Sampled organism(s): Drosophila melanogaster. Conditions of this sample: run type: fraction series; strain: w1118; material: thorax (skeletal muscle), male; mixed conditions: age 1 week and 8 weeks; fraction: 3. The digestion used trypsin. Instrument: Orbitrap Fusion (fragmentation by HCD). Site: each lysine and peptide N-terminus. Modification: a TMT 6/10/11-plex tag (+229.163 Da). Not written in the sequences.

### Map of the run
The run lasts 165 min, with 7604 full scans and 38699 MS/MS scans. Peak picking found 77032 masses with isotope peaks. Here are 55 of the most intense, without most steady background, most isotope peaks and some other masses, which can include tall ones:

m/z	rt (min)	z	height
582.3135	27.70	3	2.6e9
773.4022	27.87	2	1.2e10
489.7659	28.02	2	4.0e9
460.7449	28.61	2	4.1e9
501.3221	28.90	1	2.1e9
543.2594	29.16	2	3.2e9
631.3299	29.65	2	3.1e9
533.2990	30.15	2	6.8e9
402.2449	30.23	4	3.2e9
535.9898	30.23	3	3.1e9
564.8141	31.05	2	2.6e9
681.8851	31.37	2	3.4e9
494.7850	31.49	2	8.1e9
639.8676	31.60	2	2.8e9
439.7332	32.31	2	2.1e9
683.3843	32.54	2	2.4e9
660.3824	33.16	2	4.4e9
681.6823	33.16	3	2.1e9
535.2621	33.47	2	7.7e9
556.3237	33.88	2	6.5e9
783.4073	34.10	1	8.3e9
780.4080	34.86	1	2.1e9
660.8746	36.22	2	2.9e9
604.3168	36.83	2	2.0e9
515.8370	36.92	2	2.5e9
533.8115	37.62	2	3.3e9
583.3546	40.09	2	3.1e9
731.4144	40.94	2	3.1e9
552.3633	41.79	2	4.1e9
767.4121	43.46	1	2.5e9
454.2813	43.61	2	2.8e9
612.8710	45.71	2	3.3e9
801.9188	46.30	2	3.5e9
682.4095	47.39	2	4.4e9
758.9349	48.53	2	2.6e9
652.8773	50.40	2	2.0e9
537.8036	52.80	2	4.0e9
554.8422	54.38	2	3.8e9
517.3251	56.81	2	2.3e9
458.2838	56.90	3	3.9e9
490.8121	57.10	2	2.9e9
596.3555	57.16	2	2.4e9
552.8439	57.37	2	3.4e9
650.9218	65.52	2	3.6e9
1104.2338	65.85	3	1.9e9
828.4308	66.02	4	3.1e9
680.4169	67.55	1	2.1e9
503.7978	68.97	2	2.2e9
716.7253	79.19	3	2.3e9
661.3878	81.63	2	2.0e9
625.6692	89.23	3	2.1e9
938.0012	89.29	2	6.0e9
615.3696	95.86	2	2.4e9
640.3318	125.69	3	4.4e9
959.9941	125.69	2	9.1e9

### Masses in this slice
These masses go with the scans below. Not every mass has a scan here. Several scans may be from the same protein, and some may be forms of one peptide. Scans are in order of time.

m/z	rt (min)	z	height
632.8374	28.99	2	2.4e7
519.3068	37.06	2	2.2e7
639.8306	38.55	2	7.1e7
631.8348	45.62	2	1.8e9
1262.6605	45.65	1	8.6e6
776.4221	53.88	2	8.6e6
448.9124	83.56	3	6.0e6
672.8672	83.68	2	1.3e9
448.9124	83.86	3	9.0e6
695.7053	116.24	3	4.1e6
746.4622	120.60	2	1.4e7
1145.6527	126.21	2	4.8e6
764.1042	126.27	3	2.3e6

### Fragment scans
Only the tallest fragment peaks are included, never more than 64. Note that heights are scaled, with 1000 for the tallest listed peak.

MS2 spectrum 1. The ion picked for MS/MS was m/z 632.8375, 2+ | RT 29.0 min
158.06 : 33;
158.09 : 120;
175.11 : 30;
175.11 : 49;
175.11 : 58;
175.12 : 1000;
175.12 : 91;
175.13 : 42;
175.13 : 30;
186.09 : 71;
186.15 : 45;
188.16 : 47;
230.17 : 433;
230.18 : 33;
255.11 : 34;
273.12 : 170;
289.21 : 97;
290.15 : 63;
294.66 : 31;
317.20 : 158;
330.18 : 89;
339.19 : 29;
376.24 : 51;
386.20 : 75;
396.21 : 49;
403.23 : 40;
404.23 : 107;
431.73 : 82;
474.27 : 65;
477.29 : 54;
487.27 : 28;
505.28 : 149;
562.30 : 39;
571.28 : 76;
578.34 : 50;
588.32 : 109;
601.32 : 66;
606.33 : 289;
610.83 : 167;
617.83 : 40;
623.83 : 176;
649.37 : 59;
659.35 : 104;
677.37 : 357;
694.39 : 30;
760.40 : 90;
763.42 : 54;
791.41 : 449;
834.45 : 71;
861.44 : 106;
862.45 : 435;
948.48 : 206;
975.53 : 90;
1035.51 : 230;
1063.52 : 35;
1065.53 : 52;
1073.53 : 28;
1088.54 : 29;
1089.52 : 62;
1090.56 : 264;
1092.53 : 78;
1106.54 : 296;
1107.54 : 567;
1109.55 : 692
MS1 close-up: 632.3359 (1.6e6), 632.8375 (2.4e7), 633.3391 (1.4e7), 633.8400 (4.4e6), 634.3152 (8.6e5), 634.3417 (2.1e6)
Fragment ions: y1 at 175.12 | y2 at 290.15 | y3 at 403.23 | y4 at 474.27 | y6 at 659.35 | y7 at 760.40 | y8 at 861.44 | y9 at 948.48 | b1 at 317.20 | b2 at 404.23 | b3 at 505.28 | b4 at 606.33 | b5 at 677.37 | b6 at 791.41 | b7 at 862.45 | b8 at 975.53 | b9 at 1090.56 | y1-NH3 at 158.09 | y2-NH3 at 273.12 | y3-NH3 at 386.20 | y5-NH3 at 571.28 | b3-H2O at 487.27 | b9-NH3 at 1073.53 | a1 at 289.21 | a2 at 376.24 | a3 at 477.29 | a4 at 578.34 | a5 at 649.37 | a6 at 763.42 | a7 at 834.45 | parent-H2O++ at 623.83 | internal-AN at 186.09 | tag ion at 230.17
Matches:
- SSTTANALDR (confidence 99%)
From: dual-specificity kinase (Doa, Q86B72)

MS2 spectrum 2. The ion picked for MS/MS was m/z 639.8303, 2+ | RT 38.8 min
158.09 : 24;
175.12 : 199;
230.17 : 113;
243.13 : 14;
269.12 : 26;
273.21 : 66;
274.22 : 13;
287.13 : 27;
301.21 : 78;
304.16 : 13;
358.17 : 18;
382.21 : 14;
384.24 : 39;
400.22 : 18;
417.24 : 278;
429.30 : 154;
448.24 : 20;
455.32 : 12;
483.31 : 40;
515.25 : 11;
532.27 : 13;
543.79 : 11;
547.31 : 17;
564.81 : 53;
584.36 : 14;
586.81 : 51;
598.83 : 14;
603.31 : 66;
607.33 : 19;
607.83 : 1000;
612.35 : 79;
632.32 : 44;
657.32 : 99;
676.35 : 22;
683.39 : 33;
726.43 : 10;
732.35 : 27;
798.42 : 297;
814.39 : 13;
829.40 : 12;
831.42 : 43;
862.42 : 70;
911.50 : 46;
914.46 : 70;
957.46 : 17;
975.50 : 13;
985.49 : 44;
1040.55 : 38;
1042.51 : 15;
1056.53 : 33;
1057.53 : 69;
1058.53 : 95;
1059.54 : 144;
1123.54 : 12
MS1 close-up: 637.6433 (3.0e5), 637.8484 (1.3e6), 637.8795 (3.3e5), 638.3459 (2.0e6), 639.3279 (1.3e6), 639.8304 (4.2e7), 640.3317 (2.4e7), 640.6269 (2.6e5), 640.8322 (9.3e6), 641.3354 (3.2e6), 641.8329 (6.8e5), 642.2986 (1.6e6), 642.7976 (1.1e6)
Fragment ions: y1 at 175.12 | y2 at 304.16 | y3 at 417.24 | y4 at 532.27 | y5 at 603.31 | y6 at 732.35 | y7 at 831.42 | b1 at 301.21 | b2 at 448.24 | b3 at 547.31 | b4 at 676.35 | b6 at 862.42 | b7 at 975.50 | y1-NH3 at 158.09 | y2-NH3 at 287.13 | y3-NH3 at 400.22 | y4-NH3 at 515.25 | y7-NH3 at 814.39 | y8-CH4SO at 914.46 | b2-CH4SO at 384.24 | b3-CH4SO at 483.31 | b4-CH4SO at 612.35 | b5-CH4SO at 683.39 | b6-CH4SO at 798.42 | b7-CH4SO at 911.50 | b8-CH4SO at 1040.55 | a1 at 273.21 | parent-CH4SO++ at 607.83 | tag ion at 230.17
Matches:
- AM[+15.9949]VEADLER (confidence 99%)
From: Tropomyosin-1, isoforms 33/34 (Tm1, P49455)

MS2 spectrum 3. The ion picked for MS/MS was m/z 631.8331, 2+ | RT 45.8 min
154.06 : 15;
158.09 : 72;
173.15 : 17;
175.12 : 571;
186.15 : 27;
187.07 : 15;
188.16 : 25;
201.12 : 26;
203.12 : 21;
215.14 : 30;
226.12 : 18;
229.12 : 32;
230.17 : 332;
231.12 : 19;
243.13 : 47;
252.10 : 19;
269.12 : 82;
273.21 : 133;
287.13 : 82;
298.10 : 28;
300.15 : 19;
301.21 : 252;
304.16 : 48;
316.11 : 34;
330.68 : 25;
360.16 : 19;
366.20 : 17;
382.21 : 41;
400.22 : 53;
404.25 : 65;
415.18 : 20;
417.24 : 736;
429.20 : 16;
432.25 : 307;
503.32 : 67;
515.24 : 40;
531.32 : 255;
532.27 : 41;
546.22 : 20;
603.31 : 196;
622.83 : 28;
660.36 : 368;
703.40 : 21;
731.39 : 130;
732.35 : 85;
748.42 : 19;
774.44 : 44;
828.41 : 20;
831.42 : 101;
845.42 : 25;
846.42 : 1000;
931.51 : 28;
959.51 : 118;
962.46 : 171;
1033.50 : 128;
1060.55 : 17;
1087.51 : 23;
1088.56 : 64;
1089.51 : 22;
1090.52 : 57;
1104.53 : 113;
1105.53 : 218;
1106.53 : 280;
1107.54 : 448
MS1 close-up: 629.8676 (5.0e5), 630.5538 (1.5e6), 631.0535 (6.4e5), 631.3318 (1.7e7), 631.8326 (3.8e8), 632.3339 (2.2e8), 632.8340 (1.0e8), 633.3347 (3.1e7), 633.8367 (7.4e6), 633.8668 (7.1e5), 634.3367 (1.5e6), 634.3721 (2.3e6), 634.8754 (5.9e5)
Relative to scan 2, this peptide measures about 15.99 Da lighter. Shared peaks include scan 2's b1, y1, y2, y3, y4, y5, y6 and y7. Moved by the same mass: scan 2's b2 to 432.25, b3 to 531.32, b4 to 660.36, b6 to 846.42, b7 to 959.51.
Fragment ions: y1 at 175.12 | y2 at 304.16 | y3 at 417.24 | y4 at 532.27 | y5 at 603.31 | y6 at 732.35 | y7 at 831.42 | y8 at 962.46 | b1 at 301.21 | b2 at 432.25 | b3 at 531.32 | b4 at 660.36 | b5 at 731.39 | b6 at 846.42 | b7 at 959.51 | b8 at 1088.56 | y1-NH3 at 158.09 | y2-NH3 at 287.13 | y3-NH3 at 400.22 | y4-NH3 at 515.24 | b6-H2O at 828.41 | a1 at 273.21 | a2 at 404.25 | a3 at 503.32 | a5 at 703.40 | a7 at 931.51 | a8 at 1060.55 | parent-H2O++ at 622.83 | internal-AD at 187.07 | internal-VE-CO at 201.12 | internal-MV-CO at 203.12 | internal-LE-CO at 215.14 | internal-VE at 229.12 | internal-MV at 231.12 | internal-LE at 243.13 | internal-EAD-H2O at 298.10 | internal-VEA at 300.15 | internal-EAD at 316.11 | internal-MVE at 360.16 | internal-VEAD at 415.18 | internal-EADL at 429.20 | tag ion at 230.17
Matches:
- AMVEADLER (confidence 99%)
From: Tropomyosin-1, isoforms 33/34 (Tm1, P49455)

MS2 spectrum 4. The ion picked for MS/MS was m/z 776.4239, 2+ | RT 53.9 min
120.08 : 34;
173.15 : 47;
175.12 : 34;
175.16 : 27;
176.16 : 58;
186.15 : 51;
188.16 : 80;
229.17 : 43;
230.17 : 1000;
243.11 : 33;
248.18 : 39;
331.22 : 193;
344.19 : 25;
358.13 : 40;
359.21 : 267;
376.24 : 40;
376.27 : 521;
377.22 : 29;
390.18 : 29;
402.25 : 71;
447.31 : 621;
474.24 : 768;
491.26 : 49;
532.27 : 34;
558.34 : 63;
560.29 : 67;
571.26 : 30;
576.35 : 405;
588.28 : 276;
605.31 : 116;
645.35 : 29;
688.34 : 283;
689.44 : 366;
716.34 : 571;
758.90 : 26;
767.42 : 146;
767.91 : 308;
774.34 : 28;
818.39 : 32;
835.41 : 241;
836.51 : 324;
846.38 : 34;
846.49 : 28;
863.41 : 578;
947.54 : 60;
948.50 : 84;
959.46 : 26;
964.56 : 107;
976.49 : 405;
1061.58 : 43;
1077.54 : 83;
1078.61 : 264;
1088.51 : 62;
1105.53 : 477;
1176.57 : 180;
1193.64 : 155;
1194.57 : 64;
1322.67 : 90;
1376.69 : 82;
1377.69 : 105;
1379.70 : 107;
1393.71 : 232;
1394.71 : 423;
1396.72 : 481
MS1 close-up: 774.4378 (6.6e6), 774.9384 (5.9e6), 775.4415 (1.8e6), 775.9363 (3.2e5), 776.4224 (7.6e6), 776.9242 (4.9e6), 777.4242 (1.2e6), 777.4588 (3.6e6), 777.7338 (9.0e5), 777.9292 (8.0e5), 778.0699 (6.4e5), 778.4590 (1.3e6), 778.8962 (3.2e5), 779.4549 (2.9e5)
Fragment ions: y1 at 376.27 | y2 at 447.31 | y3 at 576.35 | y4 at 689.44 | y5 at 836.51 | y6 at 964.56 | y7 at 1078.61 | y8 at 1193.64 | b1 at 359.21 | b2 at 474.24 | b3 at 588.28 | b4 at 716.34 | b5 at 863.41 | b6 at 976.49 | b7 at 1105.53 | b8 at 1176.57 | y3-H2O at 558.34 | y6-NH3 at 947.54 | y7-NH3 at 1061.58 | b3-NH3 at 571.26 | b5-NH3 at 846.38 | b6-NH3 at 959.46 | b7-NH3 at 1088.51 | a1 at 331.22 | a3 at 560.29 | a4 at 688.34 | a5 at 835.41 | a6 at 948.50 | a7 at 1077.54 | parent-H2O++ at 767.42 | parent-NH3++ at 767.91 | internal-NQ at 243.11 | internal-DNQ at 358.13 | internal-NQF at 390.18 | Imm-F at 120.08 | tag ion at 230.17
Matches:
- EDNQFLEAK (confidence 99%)
From: dual-specificity kinase (Doa, Q86B72)

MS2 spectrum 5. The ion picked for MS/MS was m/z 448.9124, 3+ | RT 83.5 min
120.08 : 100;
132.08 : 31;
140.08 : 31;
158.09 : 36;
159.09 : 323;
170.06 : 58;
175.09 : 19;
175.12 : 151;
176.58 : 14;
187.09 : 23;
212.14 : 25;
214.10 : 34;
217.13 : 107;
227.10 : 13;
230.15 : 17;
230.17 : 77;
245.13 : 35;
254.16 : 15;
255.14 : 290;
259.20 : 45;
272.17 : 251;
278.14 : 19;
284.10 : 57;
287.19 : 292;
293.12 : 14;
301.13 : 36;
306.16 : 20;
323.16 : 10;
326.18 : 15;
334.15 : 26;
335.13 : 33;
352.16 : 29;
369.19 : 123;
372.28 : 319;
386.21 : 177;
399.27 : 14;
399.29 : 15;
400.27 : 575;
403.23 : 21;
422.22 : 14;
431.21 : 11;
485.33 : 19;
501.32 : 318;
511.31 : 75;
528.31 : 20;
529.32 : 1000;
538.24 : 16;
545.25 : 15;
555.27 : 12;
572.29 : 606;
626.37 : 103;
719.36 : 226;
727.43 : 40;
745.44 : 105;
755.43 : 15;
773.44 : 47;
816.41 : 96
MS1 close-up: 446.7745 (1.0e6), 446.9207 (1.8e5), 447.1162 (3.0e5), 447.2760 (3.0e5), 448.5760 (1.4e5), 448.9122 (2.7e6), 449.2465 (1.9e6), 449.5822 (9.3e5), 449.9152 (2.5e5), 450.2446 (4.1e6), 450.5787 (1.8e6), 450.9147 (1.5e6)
Fragment ions: y1 at 175.12 | y2 at 272.17 | y3 at 386.21 | y4 at 572.29 | y5 at 719.36 | y6 at 816.41 | b1 at 287.19 | b2 at 400.27 | b3 at 529.32 | b4 at 626.37 | b5 at 773.44 | y1-NH3 at 158.09 | y2-H2O at 254.16 | y2-NH3 at 255.14 | y3-NH3 at 369.19 | y4-NH3 at 555.27 | y4-NH3++ at 278.14 | b3-H2O at 511.31 | b5-H2O at 755.43 | a1 at 259.20 | a2 at 372.28 | a3 at 501.32 | a5 at 745.44 | internal-PF-CO at 217.13 | internal-EP at 227.10 | internal-PF at 245.13 | internal-WN at 301.13 | internal-FW-CO at 306.16 | internal-FW at 334.15 | internal-PFW at 431.21 | internal-PFWN at 545.25 | Imm-F at 120.08 | Imm-W at 159.09 | tag ion at 230.17
Matches:
- GLEPFWNPR (confidence 99%)
From: Tropomyosin-1, isoforms 33/34 (Tm1, P49455)

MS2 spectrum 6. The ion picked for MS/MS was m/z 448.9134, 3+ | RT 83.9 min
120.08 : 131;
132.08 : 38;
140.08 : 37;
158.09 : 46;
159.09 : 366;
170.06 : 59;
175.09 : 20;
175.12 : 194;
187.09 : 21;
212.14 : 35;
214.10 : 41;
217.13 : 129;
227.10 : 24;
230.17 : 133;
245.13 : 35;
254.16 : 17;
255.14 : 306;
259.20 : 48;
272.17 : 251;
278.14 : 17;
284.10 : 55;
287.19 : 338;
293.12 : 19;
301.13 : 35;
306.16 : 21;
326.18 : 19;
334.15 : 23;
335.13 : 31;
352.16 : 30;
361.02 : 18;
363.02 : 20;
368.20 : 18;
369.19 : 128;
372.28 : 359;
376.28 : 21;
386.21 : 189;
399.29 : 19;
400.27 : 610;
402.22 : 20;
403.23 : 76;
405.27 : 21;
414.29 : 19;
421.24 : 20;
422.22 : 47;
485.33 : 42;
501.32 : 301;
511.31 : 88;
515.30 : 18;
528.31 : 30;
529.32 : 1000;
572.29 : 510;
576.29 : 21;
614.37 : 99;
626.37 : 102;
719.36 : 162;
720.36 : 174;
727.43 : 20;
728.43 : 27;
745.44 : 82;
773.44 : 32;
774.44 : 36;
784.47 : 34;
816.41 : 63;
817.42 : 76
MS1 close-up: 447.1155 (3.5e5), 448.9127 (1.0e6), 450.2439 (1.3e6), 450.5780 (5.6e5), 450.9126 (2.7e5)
Same precursor as scan 5 and at about the same time. Recurring here: scan 5's b4, b5, y1, y2, y3, y4, y5 and y6.
Fragment ions: y1 at 175.12 | y2 at 272.17 | y3 at 386.21 | y4 at 572.29 | y5 at 719.36 | y6 at 816.41 | b1 at 287.19 | b2 at 400.27 | b3 at 529.32 | b4 at 626.37 | b5 at 773.44 | y1-NH3 at 158.09 | y2-H2O at 254.16 | y2-NH3 at 255.14 | y3-H2O at 368.20 | y3-NH3 at 369.19 | y4-NH3++ at 278.14 | b3-H2O at 511.31 | a1 at 259.20 | a2 at 372.28 | a3 at 501.32 | a5 at 745.44 | internal-PF-CO at 217.13 | internal-EP at 227.10 | internal-PF at 245.13 | internal-WN at 301.13 | internal-FW-CO at 306.16 | internal-FW at 334.15 | Imm-F at 120.08 | Imm-W at 159.09 | tag ion at 230.17
Matches:
- GLEPFWNPR (confidence 99%)
From: Tropomyosin-1, isoforms 33/34 (Tm1, P49455)

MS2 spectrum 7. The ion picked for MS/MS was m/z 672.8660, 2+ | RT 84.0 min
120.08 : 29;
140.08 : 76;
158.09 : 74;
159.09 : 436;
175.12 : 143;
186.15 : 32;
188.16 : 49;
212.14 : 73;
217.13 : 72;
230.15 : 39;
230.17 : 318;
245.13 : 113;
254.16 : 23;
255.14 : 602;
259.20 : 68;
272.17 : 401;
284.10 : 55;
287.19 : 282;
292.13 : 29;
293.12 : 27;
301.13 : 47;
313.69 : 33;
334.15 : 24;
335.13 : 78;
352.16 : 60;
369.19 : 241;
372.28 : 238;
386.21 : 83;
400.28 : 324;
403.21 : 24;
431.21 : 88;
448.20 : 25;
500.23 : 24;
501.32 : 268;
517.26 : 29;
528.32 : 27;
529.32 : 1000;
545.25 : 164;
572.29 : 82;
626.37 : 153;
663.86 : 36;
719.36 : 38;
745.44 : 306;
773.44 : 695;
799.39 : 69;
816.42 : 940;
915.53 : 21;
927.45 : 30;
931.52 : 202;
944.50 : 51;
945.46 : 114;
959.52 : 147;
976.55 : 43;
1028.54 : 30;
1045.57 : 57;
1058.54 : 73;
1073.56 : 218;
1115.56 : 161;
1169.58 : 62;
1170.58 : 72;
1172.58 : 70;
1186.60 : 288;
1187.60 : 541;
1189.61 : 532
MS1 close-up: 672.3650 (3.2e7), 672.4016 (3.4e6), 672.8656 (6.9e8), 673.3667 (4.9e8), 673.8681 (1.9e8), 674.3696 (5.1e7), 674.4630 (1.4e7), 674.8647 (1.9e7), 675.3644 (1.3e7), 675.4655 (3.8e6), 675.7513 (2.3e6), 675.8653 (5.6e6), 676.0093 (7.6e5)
Same neutral mass as scan 6, in a different charge state and at about the same time. Shared peaks include scan 6's b4, b5, y1, y2, y3, y4, y5 and y6.
Fragment ions: y1 at 175.12 | y2 at 272.17 | y3 at 386.21 | y4 at 572.29 | y5 at 719.36 | y6 at 816.42 | y7 at 945.46 | y8 at 1058.54 | b1 at 287.19 | b2 at 400.28 | b3 at 529.32 | b4 at 626.37 | b5 at 773.44 | b6 at 959.52 | b7 at 1073.56 | y1-NH3 at 158.09 | y2-H2O at 254.16 | y2-NH3 at 255.14 | y3-NH3 at 369.19 | y6-NH3 at 799.39 | y7-H2O at 927.45 | a1 at 259.20 | a2 at 372.28 | a3 at 501.32 | a5 at 745.44 | a6 at 931.52 | a7 at 1045.57 | parent-H2O++ at 663.86 | internal-PF-CO at 217.13 | internal-PF at 245.13 | internal-WN at 301.13 | internal-FW at 334.15 | internal-PFW at 431.21 | internal-FWN at 448.20 | internal-PFWN at 545.25 | Imm-F at 120.08 | Imm-W at 159.09 | tag ion at 230.17
Matches:
- GLEPFWNPR (confidence 99%)
From: Tropomyosin-1, isoforms 33/34 (Tm1, P49455)

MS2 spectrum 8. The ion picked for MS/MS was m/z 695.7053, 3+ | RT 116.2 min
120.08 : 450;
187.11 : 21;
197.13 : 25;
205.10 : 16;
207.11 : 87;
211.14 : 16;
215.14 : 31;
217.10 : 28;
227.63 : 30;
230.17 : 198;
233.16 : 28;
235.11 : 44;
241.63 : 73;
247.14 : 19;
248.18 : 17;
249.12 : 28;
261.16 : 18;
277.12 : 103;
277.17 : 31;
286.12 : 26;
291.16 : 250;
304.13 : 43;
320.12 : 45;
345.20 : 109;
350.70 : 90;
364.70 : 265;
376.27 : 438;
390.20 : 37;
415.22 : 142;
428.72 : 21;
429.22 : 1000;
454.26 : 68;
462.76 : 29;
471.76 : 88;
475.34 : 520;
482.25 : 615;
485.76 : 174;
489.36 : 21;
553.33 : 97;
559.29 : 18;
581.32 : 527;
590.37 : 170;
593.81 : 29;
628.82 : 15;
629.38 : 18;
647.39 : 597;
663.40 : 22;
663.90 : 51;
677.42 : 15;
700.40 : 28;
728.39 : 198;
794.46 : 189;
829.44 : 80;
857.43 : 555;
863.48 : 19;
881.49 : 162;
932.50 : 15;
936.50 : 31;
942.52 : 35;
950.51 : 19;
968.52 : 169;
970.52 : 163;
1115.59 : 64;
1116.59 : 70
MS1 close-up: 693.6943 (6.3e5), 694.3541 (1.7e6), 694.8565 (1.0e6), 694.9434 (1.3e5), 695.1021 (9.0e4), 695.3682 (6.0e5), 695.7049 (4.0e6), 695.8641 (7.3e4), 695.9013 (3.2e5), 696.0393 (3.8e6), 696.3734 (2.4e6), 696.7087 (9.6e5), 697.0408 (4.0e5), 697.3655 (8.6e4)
Fragment ions: y1 at 376.27 | y2 at 475.34 | y3 at 590.37 | y4 at 647.39 | y5 at 794.46 | y6 at 881.49 | y7 at 968.52 | y8 at 1115.59 | b1 at 345.20 | b2 at 482.25 | b2++ at 241.63 | b3 at 581.32 | b3++ at 291.16 | b4 at 728.39 | b4++ at 364.70 | b5 at 857.43 | b5++ at 429.22 | b6 at 970.52 | b6++ at 485.76 | b7++ at 559.29 | y4-H2O at 629.38 | y6-H2O at 863.48 | y7-H2O at 950.51 | b8-H2O++ at 593.81 | a2 at 454.26 | a3 at 553.33 | a4 at 700.40 | a5 at 829.44 | a6 at 942.52 | internal-FG at 205.10 | internal-FS-CO at 207.11 | internal-FS-H2O at 217.10 | internal-IF-CO at 233.16 | internal-FS at 235.11 | internal-VF at 247.14 | internal-FE-CO at 249.12 | internal-IF at 261.16 | internal-FE at 277.12 | internal-FGD at 320.12 | internal-FEI at 390.20 | Imm-F at 120.08 | tag ion at 230.17 | y8 13C at 1116.59
Matches:
- DHVFEIFSSFGDVK (confidence 99%)
From: LD23870p (RnpS1, Q9VHC0)

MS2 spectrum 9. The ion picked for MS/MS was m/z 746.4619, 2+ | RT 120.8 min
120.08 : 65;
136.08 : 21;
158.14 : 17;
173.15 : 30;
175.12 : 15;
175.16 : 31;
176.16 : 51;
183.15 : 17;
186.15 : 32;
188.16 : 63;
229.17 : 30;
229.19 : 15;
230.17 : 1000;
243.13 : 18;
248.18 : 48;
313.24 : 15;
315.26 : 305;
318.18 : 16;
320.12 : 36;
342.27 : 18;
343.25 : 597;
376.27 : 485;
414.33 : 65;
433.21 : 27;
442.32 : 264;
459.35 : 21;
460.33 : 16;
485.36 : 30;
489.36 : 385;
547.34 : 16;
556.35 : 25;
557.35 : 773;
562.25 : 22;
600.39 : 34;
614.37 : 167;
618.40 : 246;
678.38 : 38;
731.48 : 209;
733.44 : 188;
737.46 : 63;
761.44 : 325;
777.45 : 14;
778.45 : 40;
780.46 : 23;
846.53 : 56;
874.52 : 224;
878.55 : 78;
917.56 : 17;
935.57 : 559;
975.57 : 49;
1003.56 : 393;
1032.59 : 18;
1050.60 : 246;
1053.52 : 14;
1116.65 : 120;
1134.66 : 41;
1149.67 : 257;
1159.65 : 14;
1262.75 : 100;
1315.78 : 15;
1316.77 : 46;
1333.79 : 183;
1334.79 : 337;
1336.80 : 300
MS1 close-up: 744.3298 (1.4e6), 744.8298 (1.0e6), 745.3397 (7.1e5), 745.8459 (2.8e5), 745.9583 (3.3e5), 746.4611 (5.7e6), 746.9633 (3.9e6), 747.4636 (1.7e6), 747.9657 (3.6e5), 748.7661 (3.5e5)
Fragment ions: y1 at 376.27 | y2 at 489.36 | y3 at 618.40 | y4 at 731.48 | y5 at 878.55 | y6 at 935.57 | y7 at 1050.60 | y8 at 1149.67 | b1 at 343.25 | b2 at 442.32 | b3 at 557.35 | b4 at 614.37 | b5 at 761.44 | b6 at 874.52 | b7 at 1003.56 | b8 at 1116.65 | y3-H2O at 600.39 | y6-H2O at 917.56 | y7-H2O at 1032.59 | a1 at 315.26 | a2 at 414.33 | a5 at 733.44 | a6 at 846.53 | a7 at 975.57 | parent-H2O++ at 737.46 | internal-LE at 243.13 | internal-GFL at 318.18 | internal-DGF at 320.12 | internal-DGFL at 433.21 | Imm-F at 120.08 | tag ion at 230.17
Matches:
- LVDGFLELK (confidence 99%)
From: Eukaryotic translation initiation factor 4 gamma 2 (dNAT1, Q5KTT4)

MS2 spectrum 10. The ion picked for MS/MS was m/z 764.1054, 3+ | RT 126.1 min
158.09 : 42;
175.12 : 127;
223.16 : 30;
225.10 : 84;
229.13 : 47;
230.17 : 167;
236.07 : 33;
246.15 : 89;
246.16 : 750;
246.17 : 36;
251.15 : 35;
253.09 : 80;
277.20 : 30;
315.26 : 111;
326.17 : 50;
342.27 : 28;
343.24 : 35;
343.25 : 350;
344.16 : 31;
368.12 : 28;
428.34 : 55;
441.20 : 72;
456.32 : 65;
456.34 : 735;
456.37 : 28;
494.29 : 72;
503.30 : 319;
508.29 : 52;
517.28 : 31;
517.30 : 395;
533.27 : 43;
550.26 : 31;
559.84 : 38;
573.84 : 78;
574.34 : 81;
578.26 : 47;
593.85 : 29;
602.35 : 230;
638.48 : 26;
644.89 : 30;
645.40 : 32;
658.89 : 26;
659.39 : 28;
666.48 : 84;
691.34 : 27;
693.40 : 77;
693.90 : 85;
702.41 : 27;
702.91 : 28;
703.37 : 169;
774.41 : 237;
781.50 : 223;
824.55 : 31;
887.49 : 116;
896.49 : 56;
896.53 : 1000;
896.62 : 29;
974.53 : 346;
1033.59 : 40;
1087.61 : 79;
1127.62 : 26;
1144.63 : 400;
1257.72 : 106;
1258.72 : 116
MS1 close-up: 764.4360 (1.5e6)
Fragment ions: y1 at 175.12 | y2 at 246.16 | y5 at 533.27 | y7 at 703.37 | y8 at 774.41 | y9 at 887.49 | y10 at 974.53 | y11 at 1087.61 | y12 at 1144.63 | y13 at 1257.72 | b1 at 343.25 | b2 at 456.34 | b4 at 666.48 | b5 at 781.50 | b6 at 896.53 | b7 at 1033.59 | b7++ at 517.30 | b8++ at 573.84 | b9++ at 602.35 | b10++ at 658.89 | b11++ at 702.41 | y1-NH3 at 158.09 | y2-NH3 at 229.13 | y3-NH3 at 344.16 | b7-H2O++ at 508.29 | b11-H2O++ at 693.40 | a1 at 315.26 | a2 at 428.34 | a4 at 638.48 | internal-HL-CO at 223.16 | internal-DH-CO at 225.10 | internal-HL at 251.15 | internal-DH at 253.09 | internal-PID at 326.17 | internal-DDH at 368.12 | internal-PIDD at 441.20 | internal-PIDDH at 578.26 | internal-PIDDHL at 691.34 | tag ion at 230.17 | b8++ 13C at 574.34 | b10++ 13C at 659.39 | b11-H2O++ 13C at 693.90 | b11++ 13C at 702.91 | y13 13C at 1258.72
Matches:
- IIPIDDHLGISIAGLTADAR (confidence 99%)
From: Proteasome subunit alpha type-1 (Prosalpha6, P12881)

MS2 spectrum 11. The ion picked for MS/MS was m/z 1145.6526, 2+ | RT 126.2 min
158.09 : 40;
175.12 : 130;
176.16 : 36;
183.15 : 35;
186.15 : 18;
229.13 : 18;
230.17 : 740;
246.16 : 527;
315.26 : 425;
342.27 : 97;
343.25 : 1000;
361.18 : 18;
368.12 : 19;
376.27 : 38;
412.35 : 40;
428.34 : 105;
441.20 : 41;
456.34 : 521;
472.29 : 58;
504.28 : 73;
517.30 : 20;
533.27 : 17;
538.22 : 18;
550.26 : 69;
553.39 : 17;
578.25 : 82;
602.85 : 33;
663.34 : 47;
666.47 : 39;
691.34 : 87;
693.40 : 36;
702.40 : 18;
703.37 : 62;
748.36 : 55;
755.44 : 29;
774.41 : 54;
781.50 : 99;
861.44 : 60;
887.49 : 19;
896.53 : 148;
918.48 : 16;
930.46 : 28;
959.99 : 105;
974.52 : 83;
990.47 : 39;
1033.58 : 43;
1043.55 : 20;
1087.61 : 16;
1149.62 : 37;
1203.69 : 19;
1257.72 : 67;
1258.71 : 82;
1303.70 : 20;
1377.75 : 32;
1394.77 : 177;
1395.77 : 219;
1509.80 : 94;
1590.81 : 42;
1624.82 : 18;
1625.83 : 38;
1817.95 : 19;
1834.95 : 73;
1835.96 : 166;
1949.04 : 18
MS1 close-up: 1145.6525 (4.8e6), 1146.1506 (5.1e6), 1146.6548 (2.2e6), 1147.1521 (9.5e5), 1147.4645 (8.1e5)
The same neutral mass as scan 10, at another charge and at about the same time. Recurring here: that scan's y2, y5, y7, y8, y9, y10, y11 and y13.
Fragment ions: y1 at 175.12 | y2 at 246.16 | y3 at 361.18 | y5 at 533.27 | y7 at 703.37 | y8 at 774.41 | y9 at 887.49 | y10 at 974.52 | y11 at 1087.61 | y13 at 1257.72 | y14 at 1394.77 | y15 at 1509.80 | y16 at 1624.82 | y18 at 1834.95 | b1 at 343.25 | b2 at 456.34 | b3 at 553.39 | b4 at 666.47 | b5 at 781.50 | b6 at 896.53 | b7 at 1033.58 | b9 at 1203.69 | b11++ at 702.40 | y1-NH3 at 158.09 | y2-NH3 at 229.13 | y14-NH3 at 1377.75 | y18-NH3 at 1817.95 | b11-H2O++ at 693.40 | a1 at 315.26 | a2 at 428.34 | internal-DDH at 368.12 | internal-PIDD at 441.20 | internal-PIDDH at 578.25 | internal-PIDDHL at 691.34 | tag ion at 230.17 | y13 13C at 1258.71 | y14 13C at 1395.77
Matches:
- IIPIDDHLGISIAGLTADAR (confidence 99%)
From: Proteasome subunit alpha type-1 (Prosalpha6, P12881)

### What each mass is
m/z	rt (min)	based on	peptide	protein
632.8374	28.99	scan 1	SSTTANALDR	Doa
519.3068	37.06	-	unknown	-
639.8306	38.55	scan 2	AM[+15.9949]VEADLER	Tm1
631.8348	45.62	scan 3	AMVEADLER	Tm1
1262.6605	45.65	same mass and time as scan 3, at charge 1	AMVEADLER	Tm1
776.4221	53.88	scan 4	EDNQFLEAK	Doa
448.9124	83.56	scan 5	GLEPFWNPR	Tm1
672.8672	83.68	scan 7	GLEPFWNPR	Tm1
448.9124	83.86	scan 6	GLEPFWNPR	Tm1
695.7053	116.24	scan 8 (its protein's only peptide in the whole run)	DHVFEIFSSFGDVK	RnpS1 (rests on one peptide)
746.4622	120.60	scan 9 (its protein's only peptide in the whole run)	LVDGFLELK	dNAT1 (rests on one peptide)
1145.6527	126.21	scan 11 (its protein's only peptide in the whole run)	IIPIDDHLGISIAGLTADAR	Prosalpha6 (rests on one peptide)
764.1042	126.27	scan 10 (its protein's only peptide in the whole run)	IIPIDDHLGISIAGLTADAR	Prosalpha6 (rests on one peptide)

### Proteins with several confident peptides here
- Scans 1 and 4: 2 peptides of dual-specificity kinase (Doa, Q86B72). These scans cover residues 213-222 and 498-506 of its 1229 residues.
- Scans 2, 3, 5, 6 and 7: 2 peptides of Tropomyosin-1, isoforms 33/34 (Tm1, P49455). These scans cover residues 170-178 and 284-292 of its 518 residues.